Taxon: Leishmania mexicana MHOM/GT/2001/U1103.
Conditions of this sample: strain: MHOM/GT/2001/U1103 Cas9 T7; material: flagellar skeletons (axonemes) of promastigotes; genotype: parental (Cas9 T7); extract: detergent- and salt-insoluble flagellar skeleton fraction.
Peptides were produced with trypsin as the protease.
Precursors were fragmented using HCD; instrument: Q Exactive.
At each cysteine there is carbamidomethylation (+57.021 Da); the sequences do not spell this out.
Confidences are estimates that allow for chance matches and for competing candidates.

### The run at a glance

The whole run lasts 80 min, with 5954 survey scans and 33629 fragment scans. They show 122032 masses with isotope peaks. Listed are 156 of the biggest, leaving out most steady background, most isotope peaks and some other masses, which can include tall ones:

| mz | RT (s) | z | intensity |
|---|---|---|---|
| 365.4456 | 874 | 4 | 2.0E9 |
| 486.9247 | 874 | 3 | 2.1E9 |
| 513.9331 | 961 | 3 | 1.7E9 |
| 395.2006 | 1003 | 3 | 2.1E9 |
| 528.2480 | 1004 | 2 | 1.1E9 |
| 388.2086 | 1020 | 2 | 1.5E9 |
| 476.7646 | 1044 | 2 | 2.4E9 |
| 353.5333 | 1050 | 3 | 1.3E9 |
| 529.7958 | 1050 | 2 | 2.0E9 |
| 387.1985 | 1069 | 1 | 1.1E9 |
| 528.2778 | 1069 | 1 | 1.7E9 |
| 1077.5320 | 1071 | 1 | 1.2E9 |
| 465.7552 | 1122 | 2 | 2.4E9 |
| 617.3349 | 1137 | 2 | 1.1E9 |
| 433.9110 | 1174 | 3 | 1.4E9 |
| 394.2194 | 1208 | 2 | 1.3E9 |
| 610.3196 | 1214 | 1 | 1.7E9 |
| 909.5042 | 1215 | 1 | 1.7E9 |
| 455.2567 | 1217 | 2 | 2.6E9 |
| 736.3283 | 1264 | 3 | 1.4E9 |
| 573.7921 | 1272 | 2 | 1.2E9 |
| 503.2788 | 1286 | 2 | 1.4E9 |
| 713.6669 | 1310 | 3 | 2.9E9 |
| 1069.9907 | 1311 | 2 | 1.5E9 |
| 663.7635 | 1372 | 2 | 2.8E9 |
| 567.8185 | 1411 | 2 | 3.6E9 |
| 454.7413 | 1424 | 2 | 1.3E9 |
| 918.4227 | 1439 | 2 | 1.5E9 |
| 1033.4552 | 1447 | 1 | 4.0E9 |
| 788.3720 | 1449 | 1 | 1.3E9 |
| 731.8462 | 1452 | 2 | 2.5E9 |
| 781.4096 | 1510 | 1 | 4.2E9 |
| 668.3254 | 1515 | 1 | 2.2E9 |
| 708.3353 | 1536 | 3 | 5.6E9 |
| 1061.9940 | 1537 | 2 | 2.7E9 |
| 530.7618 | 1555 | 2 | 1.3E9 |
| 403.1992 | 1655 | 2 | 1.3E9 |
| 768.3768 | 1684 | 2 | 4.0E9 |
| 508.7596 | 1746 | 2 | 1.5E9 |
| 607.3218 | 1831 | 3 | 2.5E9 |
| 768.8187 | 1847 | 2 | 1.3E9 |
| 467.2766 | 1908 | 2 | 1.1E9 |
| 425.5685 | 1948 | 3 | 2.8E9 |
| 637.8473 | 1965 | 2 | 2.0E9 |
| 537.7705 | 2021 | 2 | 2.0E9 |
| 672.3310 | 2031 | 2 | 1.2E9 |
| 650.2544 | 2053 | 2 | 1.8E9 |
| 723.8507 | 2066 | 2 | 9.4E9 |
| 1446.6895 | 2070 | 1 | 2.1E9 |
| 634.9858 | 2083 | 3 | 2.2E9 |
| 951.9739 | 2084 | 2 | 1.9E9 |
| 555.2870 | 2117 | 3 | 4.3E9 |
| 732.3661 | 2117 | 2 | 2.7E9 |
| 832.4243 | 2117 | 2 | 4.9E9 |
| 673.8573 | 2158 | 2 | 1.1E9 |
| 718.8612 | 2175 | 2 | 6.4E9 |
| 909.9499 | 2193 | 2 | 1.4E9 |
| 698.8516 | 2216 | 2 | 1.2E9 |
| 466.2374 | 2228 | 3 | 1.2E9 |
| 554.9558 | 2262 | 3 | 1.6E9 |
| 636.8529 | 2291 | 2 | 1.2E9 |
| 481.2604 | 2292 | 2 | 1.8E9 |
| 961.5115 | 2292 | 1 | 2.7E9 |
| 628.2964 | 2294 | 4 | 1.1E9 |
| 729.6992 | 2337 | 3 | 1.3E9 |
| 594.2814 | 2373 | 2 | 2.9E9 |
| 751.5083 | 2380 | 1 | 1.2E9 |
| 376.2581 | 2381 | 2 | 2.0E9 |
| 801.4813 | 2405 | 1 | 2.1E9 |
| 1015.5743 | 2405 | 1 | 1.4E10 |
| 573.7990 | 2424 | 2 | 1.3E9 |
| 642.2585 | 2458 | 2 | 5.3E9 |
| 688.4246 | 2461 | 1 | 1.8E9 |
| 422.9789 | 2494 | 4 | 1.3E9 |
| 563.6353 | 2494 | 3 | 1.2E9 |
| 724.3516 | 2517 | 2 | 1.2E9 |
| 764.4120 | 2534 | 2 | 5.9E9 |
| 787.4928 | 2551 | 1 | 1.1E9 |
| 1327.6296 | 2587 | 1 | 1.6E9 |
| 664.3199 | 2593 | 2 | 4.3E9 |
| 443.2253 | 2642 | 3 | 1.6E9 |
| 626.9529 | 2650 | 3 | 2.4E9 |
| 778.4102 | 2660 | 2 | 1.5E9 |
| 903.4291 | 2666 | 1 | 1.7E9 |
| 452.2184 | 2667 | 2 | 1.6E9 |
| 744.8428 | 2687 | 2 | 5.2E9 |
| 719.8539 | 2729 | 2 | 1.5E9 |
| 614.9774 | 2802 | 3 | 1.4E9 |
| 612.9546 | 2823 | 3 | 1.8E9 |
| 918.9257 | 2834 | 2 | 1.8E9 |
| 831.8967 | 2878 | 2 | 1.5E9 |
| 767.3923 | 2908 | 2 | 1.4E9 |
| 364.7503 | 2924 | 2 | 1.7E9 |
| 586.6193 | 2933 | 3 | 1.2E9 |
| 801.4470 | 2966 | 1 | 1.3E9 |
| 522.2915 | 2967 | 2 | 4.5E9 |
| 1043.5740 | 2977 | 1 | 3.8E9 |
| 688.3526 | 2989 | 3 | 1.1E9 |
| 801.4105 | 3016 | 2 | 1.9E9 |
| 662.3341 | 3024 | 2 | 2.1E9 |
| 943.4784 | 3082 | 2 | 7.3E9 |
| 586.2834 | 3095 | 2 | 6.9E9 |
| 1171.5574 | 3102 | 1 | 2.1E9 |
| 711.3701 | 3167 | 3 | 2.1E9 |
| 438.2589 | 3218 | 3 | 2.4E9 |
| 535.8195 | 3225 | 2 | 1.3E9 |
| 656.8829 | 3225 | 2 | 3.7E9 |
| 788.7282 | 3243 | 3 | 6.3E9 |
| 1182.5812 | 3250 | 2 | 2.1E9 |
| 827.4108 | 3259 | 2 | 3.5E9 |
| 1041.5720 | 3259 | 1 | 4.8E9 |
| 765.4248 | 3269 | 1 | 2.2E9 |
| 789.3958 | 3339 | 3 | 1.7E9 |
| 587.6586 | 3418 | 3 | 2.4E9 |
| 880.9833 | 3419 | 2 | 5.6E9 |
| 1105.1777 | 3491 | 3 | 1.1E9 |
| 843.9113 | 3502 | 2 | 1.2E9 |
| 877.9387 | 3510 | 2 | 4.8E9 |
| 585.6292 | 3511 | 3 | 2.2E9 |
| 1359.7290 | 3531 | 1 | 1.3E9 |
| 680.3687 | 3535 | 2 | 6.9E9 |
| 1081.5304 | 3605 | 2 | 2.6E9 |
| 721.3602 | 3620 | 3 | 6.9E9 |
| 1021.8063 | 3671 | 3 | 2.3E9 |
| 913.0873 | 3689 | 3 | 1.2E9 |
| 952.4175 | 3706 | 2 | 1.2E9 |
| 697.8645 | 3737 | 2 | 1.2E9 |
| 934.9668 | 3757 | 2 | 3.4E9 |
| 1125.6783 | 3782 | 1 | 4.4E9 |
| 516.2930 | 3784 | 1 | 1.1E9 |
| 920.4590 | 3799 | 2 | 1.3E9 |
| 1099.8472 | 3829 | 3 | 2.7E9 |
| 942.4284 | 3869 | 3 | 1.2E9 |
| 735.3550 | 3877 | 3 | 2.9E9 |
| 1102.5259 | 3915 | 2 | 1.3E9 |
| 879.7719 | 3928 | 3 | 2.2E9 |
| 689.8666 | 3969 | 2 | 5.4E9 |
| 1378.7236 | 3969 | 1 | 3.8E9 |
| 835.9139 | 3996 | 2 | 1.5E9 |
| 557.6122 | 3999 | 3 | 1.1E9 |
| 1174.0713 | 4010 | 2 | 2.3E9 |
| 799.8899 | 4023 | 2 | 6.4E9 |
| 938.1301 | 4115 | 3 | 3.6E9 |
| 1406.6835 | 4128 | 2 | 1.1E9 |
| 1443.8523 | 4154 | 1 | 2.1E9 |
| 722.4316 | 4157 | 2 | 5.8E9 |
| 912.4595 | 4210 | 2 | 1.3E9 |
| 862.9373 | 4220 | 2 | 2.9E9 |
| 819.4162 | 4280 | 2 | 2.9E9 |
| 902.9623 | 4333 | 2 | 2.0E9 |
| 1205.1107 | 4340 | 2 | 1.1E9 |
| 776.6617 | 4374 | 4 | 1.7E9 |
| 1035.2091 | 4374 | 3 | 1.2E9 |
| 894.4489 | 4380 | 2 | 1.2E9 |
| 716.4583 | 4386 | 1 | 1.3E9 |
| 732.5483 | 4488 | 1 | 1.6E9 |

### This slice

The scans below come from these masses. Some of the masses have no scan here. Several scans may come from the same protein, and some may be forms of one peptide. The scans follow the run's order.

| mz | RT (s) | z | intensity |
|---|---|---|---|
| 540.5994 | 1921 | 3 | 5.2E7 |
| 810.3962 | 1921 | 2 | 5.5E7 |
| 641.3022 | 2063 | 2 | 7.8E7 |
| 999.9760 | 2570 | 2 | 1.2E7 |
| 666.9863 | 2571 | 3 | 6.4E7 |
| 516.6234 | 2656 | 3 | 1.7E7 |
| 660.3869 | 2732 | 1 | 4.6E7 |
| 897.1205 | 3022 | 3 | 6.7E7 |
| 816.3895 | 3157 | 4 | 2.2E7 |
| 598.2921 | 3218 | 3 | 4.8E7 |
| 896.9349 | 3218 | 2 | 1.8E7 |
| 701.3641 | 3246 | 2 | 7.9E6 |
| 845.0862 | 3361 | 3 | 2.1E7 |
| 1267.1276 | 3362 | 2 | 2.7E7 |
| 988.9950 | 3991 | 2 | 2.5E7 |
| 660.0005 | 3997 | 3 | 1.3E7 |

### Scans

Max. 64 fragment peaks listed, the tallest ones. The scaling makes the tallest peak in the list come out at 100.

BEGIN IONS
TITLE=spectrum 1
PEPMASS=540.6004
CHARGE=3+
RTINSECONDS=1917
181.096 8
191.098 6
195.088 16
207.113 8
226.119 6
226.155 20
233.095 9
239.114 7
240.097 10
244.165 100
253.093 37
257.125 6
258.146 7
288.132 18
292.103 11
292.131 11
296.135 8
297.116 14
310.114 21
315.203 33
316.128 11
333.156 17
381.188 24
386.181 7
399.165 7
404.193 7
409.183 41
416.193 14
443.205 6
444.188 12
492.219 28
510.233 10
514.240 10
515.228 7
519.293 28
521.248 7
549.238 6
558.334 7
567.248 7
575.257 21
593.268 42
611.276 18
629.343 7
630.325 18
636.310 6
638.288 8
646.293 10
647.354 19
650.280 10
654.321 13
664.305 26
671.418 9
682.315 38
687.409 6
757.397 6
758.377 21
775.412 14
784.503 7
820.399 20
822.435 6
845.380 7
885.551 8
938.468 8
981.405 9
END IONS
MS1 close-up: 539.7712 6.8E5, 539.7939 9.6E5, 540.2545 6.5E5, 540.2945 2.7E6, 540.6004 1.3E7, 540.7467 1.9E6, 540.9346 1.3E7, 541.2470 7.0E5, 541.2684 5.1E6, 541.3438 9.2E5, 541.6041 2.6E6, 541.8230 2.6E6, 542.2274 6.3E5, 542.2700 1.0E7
Identified fragments: y2 (244.165); y3 (315.203); y5 (519.293); y6 (647.354); y7 (775.412); y8 (938.468); b2 (253.093); b3 (310.114); b4 (409.183); b5 (510.233); b6 (611.276); b7 (682.315); b8 (845.380); y2-H2O (226.155); y6-NH3 (630.325); y7-NH3 (758.377); b3-H2O (292.103); b5-H2O (492.219); b6-H2O (593.268); b7-H2O (664.305); a4 (381.188); a7 (654.321); internal QQ (257.125); internal GVT (258.146); internal YQ (292.131); internal QGF (333.156); internal QGFA (404.193)
Interpretation: HDGVTTAYQQGFAPK
How sure: very strong, 99%
Other candidates: -
Source protein: P27 protein (LMXM_32_1070, E9B3U1)

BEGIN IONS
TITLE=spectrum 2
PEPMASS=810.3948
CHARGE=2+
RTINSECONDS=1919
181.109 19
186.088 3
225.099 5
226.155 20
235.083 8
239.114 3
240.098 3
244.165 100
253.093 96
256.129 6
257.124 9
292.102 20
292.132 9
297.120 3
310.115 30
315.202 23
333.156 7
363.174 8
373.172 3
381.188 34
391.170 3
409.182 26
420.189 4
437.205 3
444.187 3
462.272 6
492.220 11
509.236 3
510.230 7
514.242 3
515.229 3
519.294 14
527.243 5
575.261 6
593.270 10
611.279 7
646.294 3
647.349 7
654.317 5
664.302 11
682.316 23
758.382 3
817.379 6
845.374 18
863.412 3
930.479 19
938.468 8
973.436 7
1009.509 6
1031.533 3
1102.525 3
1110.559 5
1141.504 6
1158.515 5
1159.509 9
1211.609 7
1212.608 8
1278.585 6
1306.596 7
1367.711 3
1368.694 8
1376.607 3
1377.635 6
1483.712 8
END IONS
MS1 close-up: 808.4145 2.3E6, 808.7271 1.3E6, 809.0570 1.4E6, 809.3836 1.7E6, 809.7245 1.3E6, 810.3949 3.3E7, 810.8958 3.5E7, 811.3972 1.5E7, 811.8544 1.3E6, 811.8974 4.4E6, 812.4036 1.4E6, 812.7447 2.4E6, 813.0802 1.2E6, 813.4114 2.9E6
The same neutral mass as scan 1, in a different charge state and at about the same time. Recurring here: scan 1's b6, b7, b8, y2, y3, y5, y6 and y8.
Identified fragments: y2 (244.165); y3 (315.202); y4 (462.272); y5 (519.294); y6 (647.349); y8 (938.468); y9 (1009.509); y10 (1110.559); y11 (1211.609); y13 (1367.711); b2 (253.093); b3 (310.115); b4 (409.182); b5 (510.230); b6 (611.279); b7 (682.316); b8 (845.374); b9 (973.436); b11 (1158.515); b13 (1376.607); y2-H2O (226.155); y7-NH3 (758.382); b2-H2O (235.083); b3-H2O (292.102); b4-H2O (391.170); b5-H2O (492.220); b6-H2O (593.270); b7-H2O (664.302); b11-NH3 (1141.504); a2 (225.099); a4 (381.188); a7 (654.317); a8 (817.379); internal QG (186.088); internal QQ (257.124); internal QGF (333.156); internal DGVT (373.172); internal YQQ (420.189); internal TTAY (437.205); y11 13C (1212.608)
Interpretation: HDGVTTAYQQGFAPK
How sure: very strong, 99%
Other candidates: -
Source protein: P27 protein (LMXM_32_1070, E9B3U1)

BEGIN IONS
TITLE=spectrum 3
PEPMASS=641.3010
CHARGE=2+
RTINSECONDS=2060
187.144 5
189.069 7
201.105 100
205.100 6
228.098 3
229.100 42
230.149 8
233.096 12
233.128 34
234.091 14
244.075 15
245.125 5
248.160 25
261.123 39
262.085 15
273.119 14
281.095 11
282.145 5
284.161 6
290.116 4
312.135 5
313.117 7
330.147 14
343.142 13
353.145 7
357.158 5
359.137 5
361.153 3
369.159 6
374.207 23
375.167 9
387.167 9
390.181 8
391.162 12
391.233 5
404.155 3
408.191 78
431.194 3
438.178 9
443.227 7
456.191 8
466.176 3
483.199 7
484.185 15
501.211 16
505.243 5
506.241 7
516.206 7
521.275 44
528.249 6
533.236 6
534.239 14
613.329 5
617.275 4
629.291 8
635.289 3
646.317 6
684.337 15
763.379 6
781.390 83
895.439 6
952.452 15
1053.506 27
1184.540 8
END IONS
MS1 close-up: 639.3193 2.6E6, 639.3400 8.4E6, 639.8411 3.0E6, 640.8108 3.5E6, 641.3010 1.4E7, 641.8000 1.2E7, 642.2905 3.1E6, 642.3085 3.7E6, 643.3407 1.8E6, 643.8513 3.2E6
Identified fragments: y2 (248.160); y3 (408.191); y4 (521.275); y5 (684.337); y6 (781.390); y7 (895.439); y8 (952.452); y9 (1053.506); y10 (1184.540); b2 (229.100); b3 (330.147); b4 (387.167); b5 (501.211); y2-H2O (230.149); y3-H2O (390.181); y3-NH3 (391.162); y6-H2O (763.379); b3-H2O (312.135); b4-H2O (369.159); b5-H2O (483.199); b5-NH3 (484.185); a2 (201.105); internal MT-CO (205.100); internal MT (233.096); internal PY-CO (233.128); internal CT-CO (234.091); internal CT-H2O (244.075); internal PY (261.123); internal CT (262.085); internal TGN (273.119); internal MTG (290.116); internal PYL (374.207); internal NPY (375.167); internal PYLC (534.239)
Interpretation: PMTGNPYLCTK
How sure: very strong, 99%
Other candidates: -
Source protein: P27 protein (LMXM_32_1070, E9B3U1)

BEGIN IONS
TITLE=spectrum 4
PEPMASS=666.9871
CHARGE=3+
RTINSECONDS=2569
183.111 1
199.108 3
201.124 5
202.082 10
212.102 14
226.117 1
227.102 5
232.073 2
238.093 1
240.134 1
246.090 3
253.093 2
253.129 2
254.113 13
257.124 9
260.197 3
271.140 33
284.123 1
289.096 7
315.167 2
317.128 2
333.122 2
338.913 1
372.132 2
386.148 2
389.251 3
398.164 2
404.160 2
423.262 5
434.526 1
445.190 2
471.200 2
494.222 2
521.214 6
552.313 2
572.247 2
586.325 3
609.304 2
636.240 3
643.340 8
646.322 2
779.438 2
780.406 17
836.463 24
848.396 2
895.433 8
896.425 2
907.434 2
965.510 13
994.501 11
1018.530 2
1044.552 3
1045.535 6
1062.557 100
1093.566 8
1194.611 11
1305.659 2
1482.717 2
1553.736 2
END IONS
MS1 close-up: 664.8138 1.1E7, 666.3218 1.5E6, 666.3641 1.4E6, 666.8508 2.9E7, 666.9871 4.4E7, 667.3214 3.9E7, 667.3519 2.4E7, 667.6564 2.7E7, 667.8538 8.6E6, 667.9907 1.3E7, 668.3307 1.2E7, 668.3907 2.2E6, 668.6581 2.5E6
Identified fragments: y2 (260.197); y3 (423.262); y4 (586.325); y5 (643.340); y6 (780.406); y7 (895.433); y8 (994.501); y9 (1093.566); y10 (1194.611); y12 (1482.717); y13 (1553.736); b2 (201.124); b4 (315.167); y11-NH3 (1305.659); b2-H2O (183.111); b3-H2O (240.134); internal SGG (202.082); internal GGM (246.090); internal GGMA (317.128); internal SGGM (333.122); internal HGYY (521.214)
Interpretation: ISGGMACQTVVDHGYYLK
How sure: very strong, 99%
Other candidates: -
Source protein: P27 protein (LMXM_32_1070, E9B3U1)

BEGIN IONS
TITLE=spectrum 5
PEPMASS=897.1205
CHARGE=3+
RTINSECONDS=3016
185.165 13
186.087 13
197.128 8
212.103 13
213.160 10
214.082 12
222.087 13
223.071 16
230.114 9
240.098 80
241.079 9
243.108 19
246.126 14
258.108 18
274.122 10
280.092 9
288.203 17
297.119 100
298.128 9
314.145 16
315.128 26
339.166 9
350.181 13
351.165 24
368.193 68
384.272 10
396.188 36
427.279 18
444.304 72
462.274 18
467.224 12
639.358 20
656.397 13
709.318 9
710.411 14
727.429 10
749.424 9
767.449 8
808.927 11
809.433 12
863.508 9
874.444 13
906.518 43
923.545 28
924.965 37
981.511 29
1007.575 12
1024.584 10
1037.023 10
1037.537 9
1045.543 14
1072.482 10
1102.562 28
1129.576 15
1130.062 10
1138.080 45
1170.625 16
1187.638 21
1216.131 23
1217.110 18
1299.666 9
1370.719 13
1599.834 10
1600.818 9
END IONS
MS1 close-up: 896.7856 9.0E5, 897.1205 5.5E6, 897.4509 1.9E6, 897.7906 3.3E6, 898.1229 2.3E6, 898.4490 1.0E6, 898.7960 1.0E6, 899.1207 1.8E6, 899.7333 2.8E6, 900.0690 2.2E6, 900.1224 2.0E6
Identified fragments: y3 (444.304); y5 (656.397); y6 (727.429); y8 (923.545); y8²⁺ (462.274); y9 (1024.584); y10 (1187.638); y14²⁺ (808.927); y15²⁺ (874.444); y16²⁺ (924.965); y17²⁺ (981.511); y18²⁺ (1045.543); y19²⁺ (1102.562); y20²⁺ (1138.080); y22²⁺ (1216.131); b2 (258.108); b3 (315.128); y3-NH3 (427.279); y5-NH3 (639.358); y8-NH3 (906.518); y9-NH3 (1007.575); y10-NH3 (1170.625); y11-NH3 (1299.666); y12-NH3 (1370.719); y14-NH3 (1599.834); y18-NH3²⁺ (1037.023); y20-NH3²⁺ (1129.576); b2-H2O (240.098); b2-NH3 (241.079); b3-H2O (297.119); b4-H2O (396.188); b5-H2O (467.224); b7-H2O (709.318); a2 (230.114); internal QG (186.087); internal PV (197.128); internal NQ (243.108); internal ANQ (314.145); y14²⁺ 13C (809.433)
Interpretation: EQGVANQLTMTQAEYTPVAPDIRR with an M+1 precursor
How sure: very strong, 99%
Other candidates: -
Source protein: P27 protein (LMXM_32_1070, E9B3U1)

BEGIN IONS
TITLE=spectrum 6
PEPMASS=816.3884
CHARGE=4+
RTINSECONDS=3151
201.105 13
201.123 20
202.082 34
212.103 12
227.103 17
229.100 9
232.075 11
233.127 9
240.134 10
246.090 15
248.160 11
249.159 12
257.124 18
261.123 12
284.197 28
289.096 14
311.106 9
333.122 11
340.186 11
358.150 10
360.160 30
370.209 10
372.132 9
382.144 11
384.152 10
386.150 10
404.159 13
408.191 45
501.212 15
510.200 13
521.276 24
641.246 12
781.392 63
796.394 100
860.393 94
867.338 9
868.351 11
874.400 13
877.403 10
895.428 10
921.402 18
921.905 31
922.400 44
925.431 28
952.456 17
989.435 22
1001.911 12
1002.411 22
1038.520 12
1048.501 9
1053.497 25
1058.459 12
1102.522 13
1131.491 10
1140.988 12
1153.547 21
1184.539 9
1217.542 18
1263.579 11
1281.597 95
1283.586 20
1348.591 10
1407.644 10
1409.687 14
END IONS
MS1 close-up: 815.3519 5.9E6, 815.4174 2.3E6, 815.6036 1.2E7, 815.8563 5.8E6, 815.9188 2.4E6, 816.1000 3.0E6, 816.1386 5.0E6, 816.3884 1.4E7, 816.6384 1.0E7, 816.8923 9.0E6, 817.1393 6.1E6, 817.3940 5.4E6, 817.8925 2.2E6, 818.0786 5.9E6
Identified fragments: y2 (248.160); y3 (408.191); y4 (521.276); y6 (781.392); y7 (895.428); y8 (952.456); y9 (1053.497); y10 (1184.539); y11 (1281.597); y12 (1409.687); b2 (201.123); y11-H2O (1263.579); b3-H2O (240.134); internal SGG (202.082); internal GGM (246.090); internal SGGM (333.122); internal HGY (358.150); internal GYY (384.152); internal MTGN (404.159); internal PMTGN (501.212)
Interpretation: ISGGMACQTVVDHGYYLKPMTGNPYLCTK with an M+1 precursor
How sure: strong, 90%
Other candidates: -
Source protein: P27 protein (LMXM_32_1070, E9B3U1)

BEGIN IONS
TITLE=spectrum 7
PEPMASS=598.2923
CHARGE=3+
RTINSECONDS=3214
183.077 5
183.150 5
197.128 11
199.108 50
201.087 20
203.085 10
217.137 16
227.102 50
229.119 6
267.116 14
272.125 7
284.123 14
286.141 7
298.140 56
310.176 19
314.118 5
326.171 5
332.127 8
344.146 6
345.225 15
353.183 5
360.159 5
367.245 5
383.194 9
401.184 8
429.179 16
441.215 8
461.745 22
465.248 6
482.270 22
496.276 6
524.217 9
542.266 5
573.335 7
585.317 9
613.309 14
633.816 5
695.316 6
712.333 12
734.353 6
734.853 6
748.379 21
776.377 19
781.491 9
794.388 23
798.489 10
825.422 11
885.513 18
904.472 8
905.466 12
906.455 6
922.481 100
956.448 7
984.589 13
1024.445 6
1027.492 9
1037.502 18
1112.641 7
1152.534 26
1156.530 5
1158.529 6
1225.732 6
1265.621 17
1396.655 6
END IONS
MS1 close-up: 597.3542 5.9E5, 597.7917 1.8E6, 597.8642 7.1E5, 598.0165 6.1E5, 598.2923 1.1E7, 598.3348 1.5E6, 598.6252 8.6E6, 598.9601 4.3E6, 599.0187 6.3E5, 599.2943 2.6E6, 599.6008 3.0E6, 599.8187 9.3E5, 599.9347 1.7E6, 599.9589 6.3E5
Identified fragments: y2 (310.176); y3 (441.215); y6 (825.422); y7 (922.481); y7²⁺ (461.745); y8 (1037.502); y9 (1152.534); y10 (1265.621); y11 (1396.655); y12²⁺ (734.353); b2 (197.128); b3 (326.171); y5-NH3 (695.316); y7-H2O (904.472); internal PEA (298.140); internal EAM-H2O (314.118); internal EAM (332.127); internal IDD (344.146); internal MID (360.159); internal PIR (367.245); internal PEAM (429.179); internal DPIR (482.270); internal PEAMI (542.266); internal PIRDM (613.309); internal PIRDMY (776.377); y12²⁺ 13C (734.853)
Interpretation: VPEAMIDDPIRDMYK
How sure: very strong, 99%
Other candidates: -
Source protein: P27 protein (LMXM_32_1070, E9B3U1)

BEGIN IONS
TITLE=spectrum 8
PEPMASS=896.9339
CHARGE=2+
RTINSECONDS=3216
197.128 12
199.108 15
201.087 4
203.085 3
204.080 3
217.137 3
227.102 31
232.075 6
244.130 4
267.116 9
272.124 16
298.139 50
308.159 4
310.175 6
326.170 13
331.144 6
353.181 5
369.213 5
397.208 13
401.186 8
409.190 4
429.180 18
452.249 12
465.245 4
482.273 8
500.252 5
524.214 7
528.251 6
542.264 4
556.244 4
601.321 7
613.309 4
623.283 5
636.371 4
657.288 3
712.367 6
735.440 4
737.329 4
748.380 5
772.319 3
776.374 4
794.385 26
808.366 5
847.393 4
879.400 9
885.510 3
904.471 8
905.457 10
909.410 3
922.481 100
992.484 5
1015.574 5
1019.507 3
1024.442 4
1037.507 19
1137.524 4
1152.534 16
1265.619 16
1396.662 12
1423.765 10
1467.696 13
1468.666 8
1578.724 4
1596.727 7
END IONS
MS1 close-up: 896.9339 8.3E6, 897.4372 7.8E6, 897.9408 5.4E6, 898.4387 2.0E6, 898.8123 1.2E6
Same neutral mass as scan 7, in a different charge state and at about the same time. Shared peaks include scan 7's b2, b3, y2, y7, y8, y9, y10 and y11.
Identified fragments: y2 (310.175); y4 (556.244); y7 (922.481); y8 (1037.507); y9 (1152.534); y10 (1265.619); y11 (1396.662); y12 (1467.696); y13 (1596.727); y14²⁺ (847.393); b2 (197.128); b3 (326.170); b4 (397.208); b5 (528.251); y7-H2O (904.471); y7-NH3 (905.457); y13-H2O (1578.724); b3-H2O (308.159); a4 (369.213); a5 (500.252); internal PE-CO (199.108); internal EA (201.087); internal AM (203.085); internal PE (227.102); internal PEA (298.139); internal PEAM (429.180); internal DPIR (482.273); internal PEAMI (542.264); internal PIRDM (613.309); internal PEAMID (657.288); internal PIRDMY (776.374)
Interpretation: VPEAMIDDPIRDMYK
How sure: very strong, 99%
Other candidates: -
Source protein: P27 protein (LMXM_32_1070, E9B3U1)

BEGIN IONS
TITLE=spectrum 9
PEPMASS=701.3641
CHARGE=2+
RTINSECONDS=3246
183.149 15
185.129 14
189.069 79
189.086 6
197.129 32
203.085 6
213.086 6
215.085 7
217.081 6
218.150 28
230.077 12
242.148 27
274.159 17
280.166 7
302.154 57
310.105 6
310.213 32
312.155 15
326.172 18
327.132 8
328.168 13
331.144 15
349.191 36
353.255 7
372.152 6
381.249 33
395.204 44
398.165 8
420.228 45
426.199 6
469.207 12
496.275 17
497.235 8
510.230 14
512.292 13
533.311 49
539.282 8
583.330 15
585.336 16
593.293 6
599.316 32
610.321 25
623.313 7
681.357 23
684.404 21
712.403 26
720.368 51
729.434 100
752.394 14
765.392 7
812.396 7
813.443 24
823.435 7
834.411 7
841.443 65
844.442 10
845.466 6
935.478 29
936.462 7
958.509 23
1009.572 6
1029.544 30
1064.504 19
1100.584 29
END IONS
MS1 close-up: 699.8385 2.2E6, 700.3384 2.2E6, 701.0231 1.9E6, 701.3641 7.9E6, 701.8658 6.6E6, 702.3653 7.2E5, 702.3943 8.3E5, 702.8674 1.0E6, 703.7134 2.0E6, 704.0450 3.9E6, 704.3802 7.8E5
Identified fragments: y2 (218.150); y3 (349.191); y4 (420.228); y5 (533.311); y7 (729.434); y9 (958.509); y10 (1029.544); y11 (1100.584); b2 (189.069); b3 (302.154); y7-NH3 (712.403); a3 (274.159); internal GIA (242.148); internal PVL (310.213); internal DPV (312.155); internal NDP (327.132); internal AAND (372.152); internal PVLA (381.249); internal ANDP (398.165); internal NDPV (426.199); internal PVLAM (512.292); internal PVLAMA (583.330)
Interpretation: MGIAANDPVLAMAK
How sure: very strong, 99%
Other candidates: -
Source protein: P27 protein (LMXM_32_1070, E9B3U1)
Another precursor seems to contribute: EREALLEPVETNPLDYGR/3 at m/z 701.02, with y3 (395.204); y4 (510.230); b5 (599.316); y5 (623.313); y6 (720.368); y7 (834.411); b7 (841.443); y9 (1064.504)

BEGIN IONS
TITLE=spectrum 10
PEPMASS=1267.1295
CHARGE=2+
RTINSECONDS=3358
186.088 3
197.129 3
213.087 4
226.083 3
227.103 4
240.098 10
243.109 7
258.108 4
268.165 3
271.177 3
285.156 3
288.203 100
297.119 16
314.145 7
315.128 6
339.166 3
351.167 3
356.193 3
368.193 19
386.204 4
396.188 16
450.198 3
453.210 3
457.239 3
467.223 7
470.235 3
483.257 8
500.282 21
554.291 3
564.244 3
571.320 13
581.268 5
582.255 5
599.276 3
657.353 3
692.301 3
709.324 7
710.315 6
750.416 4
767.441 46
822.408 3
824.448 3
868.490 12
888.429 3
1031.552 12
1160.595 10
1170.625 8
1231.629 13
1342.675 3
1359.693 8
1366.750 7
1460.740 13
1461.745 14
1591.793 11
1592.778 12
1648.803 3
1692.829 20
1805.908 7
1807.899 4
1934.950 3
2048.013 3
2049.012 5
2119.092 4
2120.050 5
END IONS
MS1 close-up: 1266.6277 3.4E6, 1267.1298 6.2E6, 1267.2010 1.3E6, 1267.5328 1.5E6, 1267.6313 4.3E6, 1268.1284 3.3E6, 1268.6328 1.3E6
Identified fragments: y2 (288.203); y4 (500.282); y5 (571.320); y7 (767.441); y8 (868.490); y9 (1031.552); y10 (1160.595); y11 (1231.629); y12 (1359.693); y13 (1460.740); y15 (1692.829); y16 (1805.908); y18 (2048.013); b2 (258.108); b3 (315.128); b6 (599.276); y2-NH3 (271.177); y3-NH3 (386.204); y4-NH3 (483.257); y5-NH3 (554.291); y7-NH3 (750.416); y12-NH3 (1342.675); b2-H2O (240.098); b3-H2O (297.119); b4-H2O (396.188); b5-H2O (467.223); b6-H2O (581.268); b6-NH3 (582.255); b7-H2O (709.324); b7-NH3 (710.315); b8-H2O (822.408); internal QG (186.088); internal PV (197.129); internal PD (213.087); internal NQ (243.109); internal PVA (268.165); internal QGV (285.156); internal ANQ (314.145); internal NQL (356.193); internal NQLT (457.239); y13 13C (1461.745); y18 13C (2049.012)
Interpretation: EQGVANQLTMTQAEYTPVAPDIR with an M+1 precursor
How sure: very strong, 99%
Other candidates: -
Source protein: P27 protein (LMXM_32_1070, E9B3U1)

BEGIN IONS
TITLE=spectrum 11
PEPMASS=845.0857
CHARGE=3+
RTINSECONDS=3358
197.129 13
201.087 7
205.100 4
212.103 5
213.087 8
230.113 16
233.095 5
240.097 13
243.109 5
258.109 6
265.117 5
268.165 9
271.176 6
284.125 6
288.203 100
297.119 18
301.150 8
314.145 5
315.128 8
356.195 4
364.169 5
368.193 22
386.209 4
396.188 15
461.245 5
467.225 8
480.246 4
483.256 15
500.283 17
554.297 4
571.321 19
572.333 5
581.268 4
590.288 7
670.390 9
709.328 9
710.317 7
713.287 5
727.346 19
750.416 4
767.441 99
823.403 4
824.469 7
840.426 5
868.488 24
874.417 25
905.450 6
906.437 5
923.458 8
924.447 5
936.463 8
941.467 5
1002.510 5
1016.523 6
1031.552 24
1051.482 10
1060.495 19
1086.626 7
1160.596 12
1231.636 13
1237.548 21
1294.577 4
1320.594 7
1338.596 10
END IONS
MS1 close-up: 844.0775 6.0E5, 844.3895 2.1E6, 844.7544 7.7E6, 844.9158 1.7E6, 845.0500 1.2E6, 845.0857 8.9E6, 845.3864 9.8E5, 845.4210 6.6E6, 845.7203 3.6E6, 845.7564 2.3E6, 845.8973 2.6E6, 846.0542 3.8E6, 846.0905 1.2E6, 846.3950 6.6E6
Identified fragments: y2 (288.203); y4 (500.283); y5 (571.321); y6 (670.390); y7 (767.441); y8 (868.488); y9 (1031.552); y10 (1160.596); y11 (1231.636); b2 (258.109); b3 (315.128); b8 (840.426); b9 (941.467); y2-NH3 (271.176); y4-NH3 (483.256); y5-NH3 (554.297); y7-NH3 (750.416); b2-H2O (240.097); b3-H2O (297.119); b4-H2O (396.188); b5-H2O (467.225); b6-H2O (581.268); b7-H2O (709.328); b7-NH3 (710.317); b8-NH3 (823.403); b9-H2O (923.458); b9-NH3 (924.447); a2 (230.113); internal PV (197.129); internal AE (201.087); internal TM-CO (205.100); internal PD (213.087); internal TM (233.095); internal NQ (243.109); internal YT (265.117); internal PVA (268.165); internal APD (284.125); internal TQA (301.150); internal ANQ (314.145); internal NQL (356.195); internal PVAPD (480.246)
Interpretation: EQGVANQLTMTQAEYTPVAPDIR with an M+1 precursor
How sure: very strong, 98%
Other candidates: -
Source protein: P27 protein (LMXM_32_1070, E9B3U1)

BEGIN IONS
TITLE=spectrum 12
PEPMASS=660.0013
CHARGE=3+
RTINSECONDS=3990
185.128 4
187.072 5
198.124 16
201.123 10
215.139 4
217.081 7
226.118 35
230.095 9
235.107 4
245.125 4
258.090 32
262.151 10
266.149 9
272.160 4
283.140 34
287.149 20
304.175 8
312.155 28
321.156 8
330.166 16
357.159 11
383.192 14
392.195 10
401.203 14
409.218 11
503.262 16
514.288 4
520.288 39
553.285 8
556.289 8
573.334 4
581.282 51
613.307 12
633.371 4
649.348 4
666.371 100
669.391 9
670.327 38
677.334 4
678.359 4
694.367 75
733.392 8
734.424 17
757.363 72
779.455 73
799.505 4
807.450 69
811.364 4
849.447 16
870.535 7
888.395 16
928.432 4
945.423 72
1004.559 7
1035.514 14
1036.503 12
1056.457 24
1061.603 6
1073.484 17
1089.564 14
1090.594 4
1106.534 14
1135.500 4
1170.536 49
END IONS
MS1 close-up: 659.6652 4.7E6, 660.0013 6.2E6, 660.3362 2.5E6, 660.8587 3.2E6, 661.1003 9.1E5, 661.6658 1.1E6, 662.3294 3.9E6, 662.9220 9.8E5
Identified fragments: y2 (262.151); y3 (409.218); y4 (556.289); y5 (613.307); y6 (670.327); y7 (757.363); y8 (888.395); y9 (945.423); y10 (1073.484); y11 (1170.536); b2 (304.175); b4 (581.282); b5 (694.367); b6 (807.450); y2-NH3 (245.125); y3-NH3 (392.195); y10-NH3 (1056.457); b2-NH3 (287.149); b5-NH3 (677.334); a4 (553.285); a5 (666.371); a6 (779.455); internal PQ-CO (198.124); internal PQ (226.118); internal FS (235.107); internal PQG (283.140)
Interpretation: FRYNLLPQGMSGGFFSR with an M+1 precursor
How sure: very strong, 99%
Other candidates: -
Source protein: P27 protein (LMXM_32_1070, E9B3U1)

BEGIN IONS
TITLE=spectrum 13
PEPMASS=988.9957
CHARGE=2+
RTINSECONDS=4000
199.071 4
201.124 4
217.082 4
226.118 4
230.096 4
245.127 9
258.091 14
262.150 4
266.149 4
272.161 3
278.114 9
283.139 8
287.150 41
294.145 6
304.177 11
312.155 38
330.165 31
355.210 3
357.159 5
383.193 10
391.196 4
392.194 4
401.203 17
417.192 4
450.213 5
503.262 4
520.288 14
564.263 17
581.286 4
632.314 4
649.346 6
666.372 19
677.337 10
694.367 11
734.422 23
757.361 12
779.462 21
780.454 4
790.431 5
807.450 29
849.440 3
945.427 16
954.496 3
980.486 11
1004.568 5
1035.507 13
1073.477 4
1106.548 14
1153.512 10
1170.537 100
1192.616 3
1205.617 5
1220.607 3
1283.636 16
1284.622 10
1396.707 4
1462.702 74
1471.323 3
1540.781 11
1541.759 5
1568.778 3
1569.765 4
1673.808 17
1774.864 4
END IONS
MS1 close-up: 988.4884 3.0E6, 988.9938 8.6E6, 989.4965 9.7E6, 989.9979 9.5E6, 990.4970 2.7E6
Identified fragments: y2 (262.150); y7 (757.361); y9 (945.427); y10 (1073.477); y11 (1170.537); y12 (1283.636); y13 (1396.707); y15 (1673.808); b2 (304.177); b4 (581.286); b5 (694.367); b6 (807.450); b10 (1220.607); b14 (1568.778); y2-NH3 (245.127); y3-NH3 (392.194); y11-NH3 (1153.512); b2-NH3 (287.150); b3-NH3 (450.213); b4-NH3 (564.263); b5-NH3 (677.337); b6-NH3 (790.431); a5 (666.372); a6 (779.462); a14 (1540.781); prec-NH3²⁺ (980.486); internal PQ (226.118); internal YN (278.114); internal PQG (283.139); internal YNL (391.196)
Interpretation: FRYNLLPQGMSGGFFSR
How sure: very strong, 99%
Other candidates: -
Source protein: P27 protein (LMXM_32_1070, E9B3U1)
Another precursor seems to contribute: ESLAIPCVAGEDTLPTFR/2 at m/z 988.49, with b2 (217.082); b3 (330.165); b4 (401.203); y4 (520.288); y6 (734.422); y9 (1035.507); y10 (1106.548); y11 (1205.617); y13 (1462.702)

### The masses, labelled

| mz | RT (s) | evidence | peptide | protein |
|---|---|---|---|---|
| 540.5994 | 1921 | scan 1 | HDGVTTAYQQGFAPK | P27 protein (E9B3U1) |
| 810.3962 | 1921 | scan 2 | HDGVTTAYQQGFAPK | P27 protein (E9B3U1) |
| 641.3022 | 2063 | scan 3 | PMTGNPYLCTK | P27 protein (E9B3U1) |
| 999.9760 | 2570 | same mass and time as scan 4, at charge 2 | ISGGMACQTVVDHGYYLK | P27 protein (E9B3U1) |
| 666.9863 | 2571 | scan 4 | ISGGMACQTVVDHGYYLK | P27 protein (E9B3U1) |
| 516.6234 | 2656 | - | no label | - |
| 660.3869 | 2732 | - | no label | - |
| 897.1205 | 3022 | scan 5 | EQGVANQLTMTQAEYTPVAPDIRR with an M+1 precursor | P27 protein (E9B3U1) |
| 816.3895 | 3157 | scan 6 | ISGGMACQTVVDHGYYLKPMTGNPYLCTK with an M+1 precursor | P27 protein (E9B3U1) |
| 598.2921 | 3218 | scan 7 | VPEAMIDDPIRDMYK | P27 protein (E9B3U1) |
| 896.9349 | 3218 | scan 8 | VPEAMIDDPIRDMYK | P27 protein (E9B3U1) |
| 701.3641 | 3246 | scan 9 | MGIAANDPVLAMAK | P27 protein (E9B3U1) |
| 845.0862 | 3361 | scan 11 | EQGVANQLTMTQAEYTPVAPDIR with an M+1 precursor | P27 protein (E9B3U1) |
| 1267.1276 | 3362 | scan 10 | EQGVANQLTMTQAEYTPVAPDIR with an M+1 precursor | P27 protein (E9B3U1) |
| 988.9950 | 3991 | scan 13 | FRYNLLPQGMSGGFFSR | P27 protein (E9B3U1) |
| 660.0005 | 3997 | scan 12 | FRYNLLPQGMSGGFFSR with an M+1 precursor | P27 protein (E9B3U1) |

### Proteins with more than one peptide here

- Scans 1, 2, 3, 4, 5, 6, 7, 8, 9, 10, 11, 12 and 13: 9 peptides of P27 protein (LMXM_32_1070, E9B3U1). These scans cover residues 8-51, 59-75 and 166-218 of its 243 residues.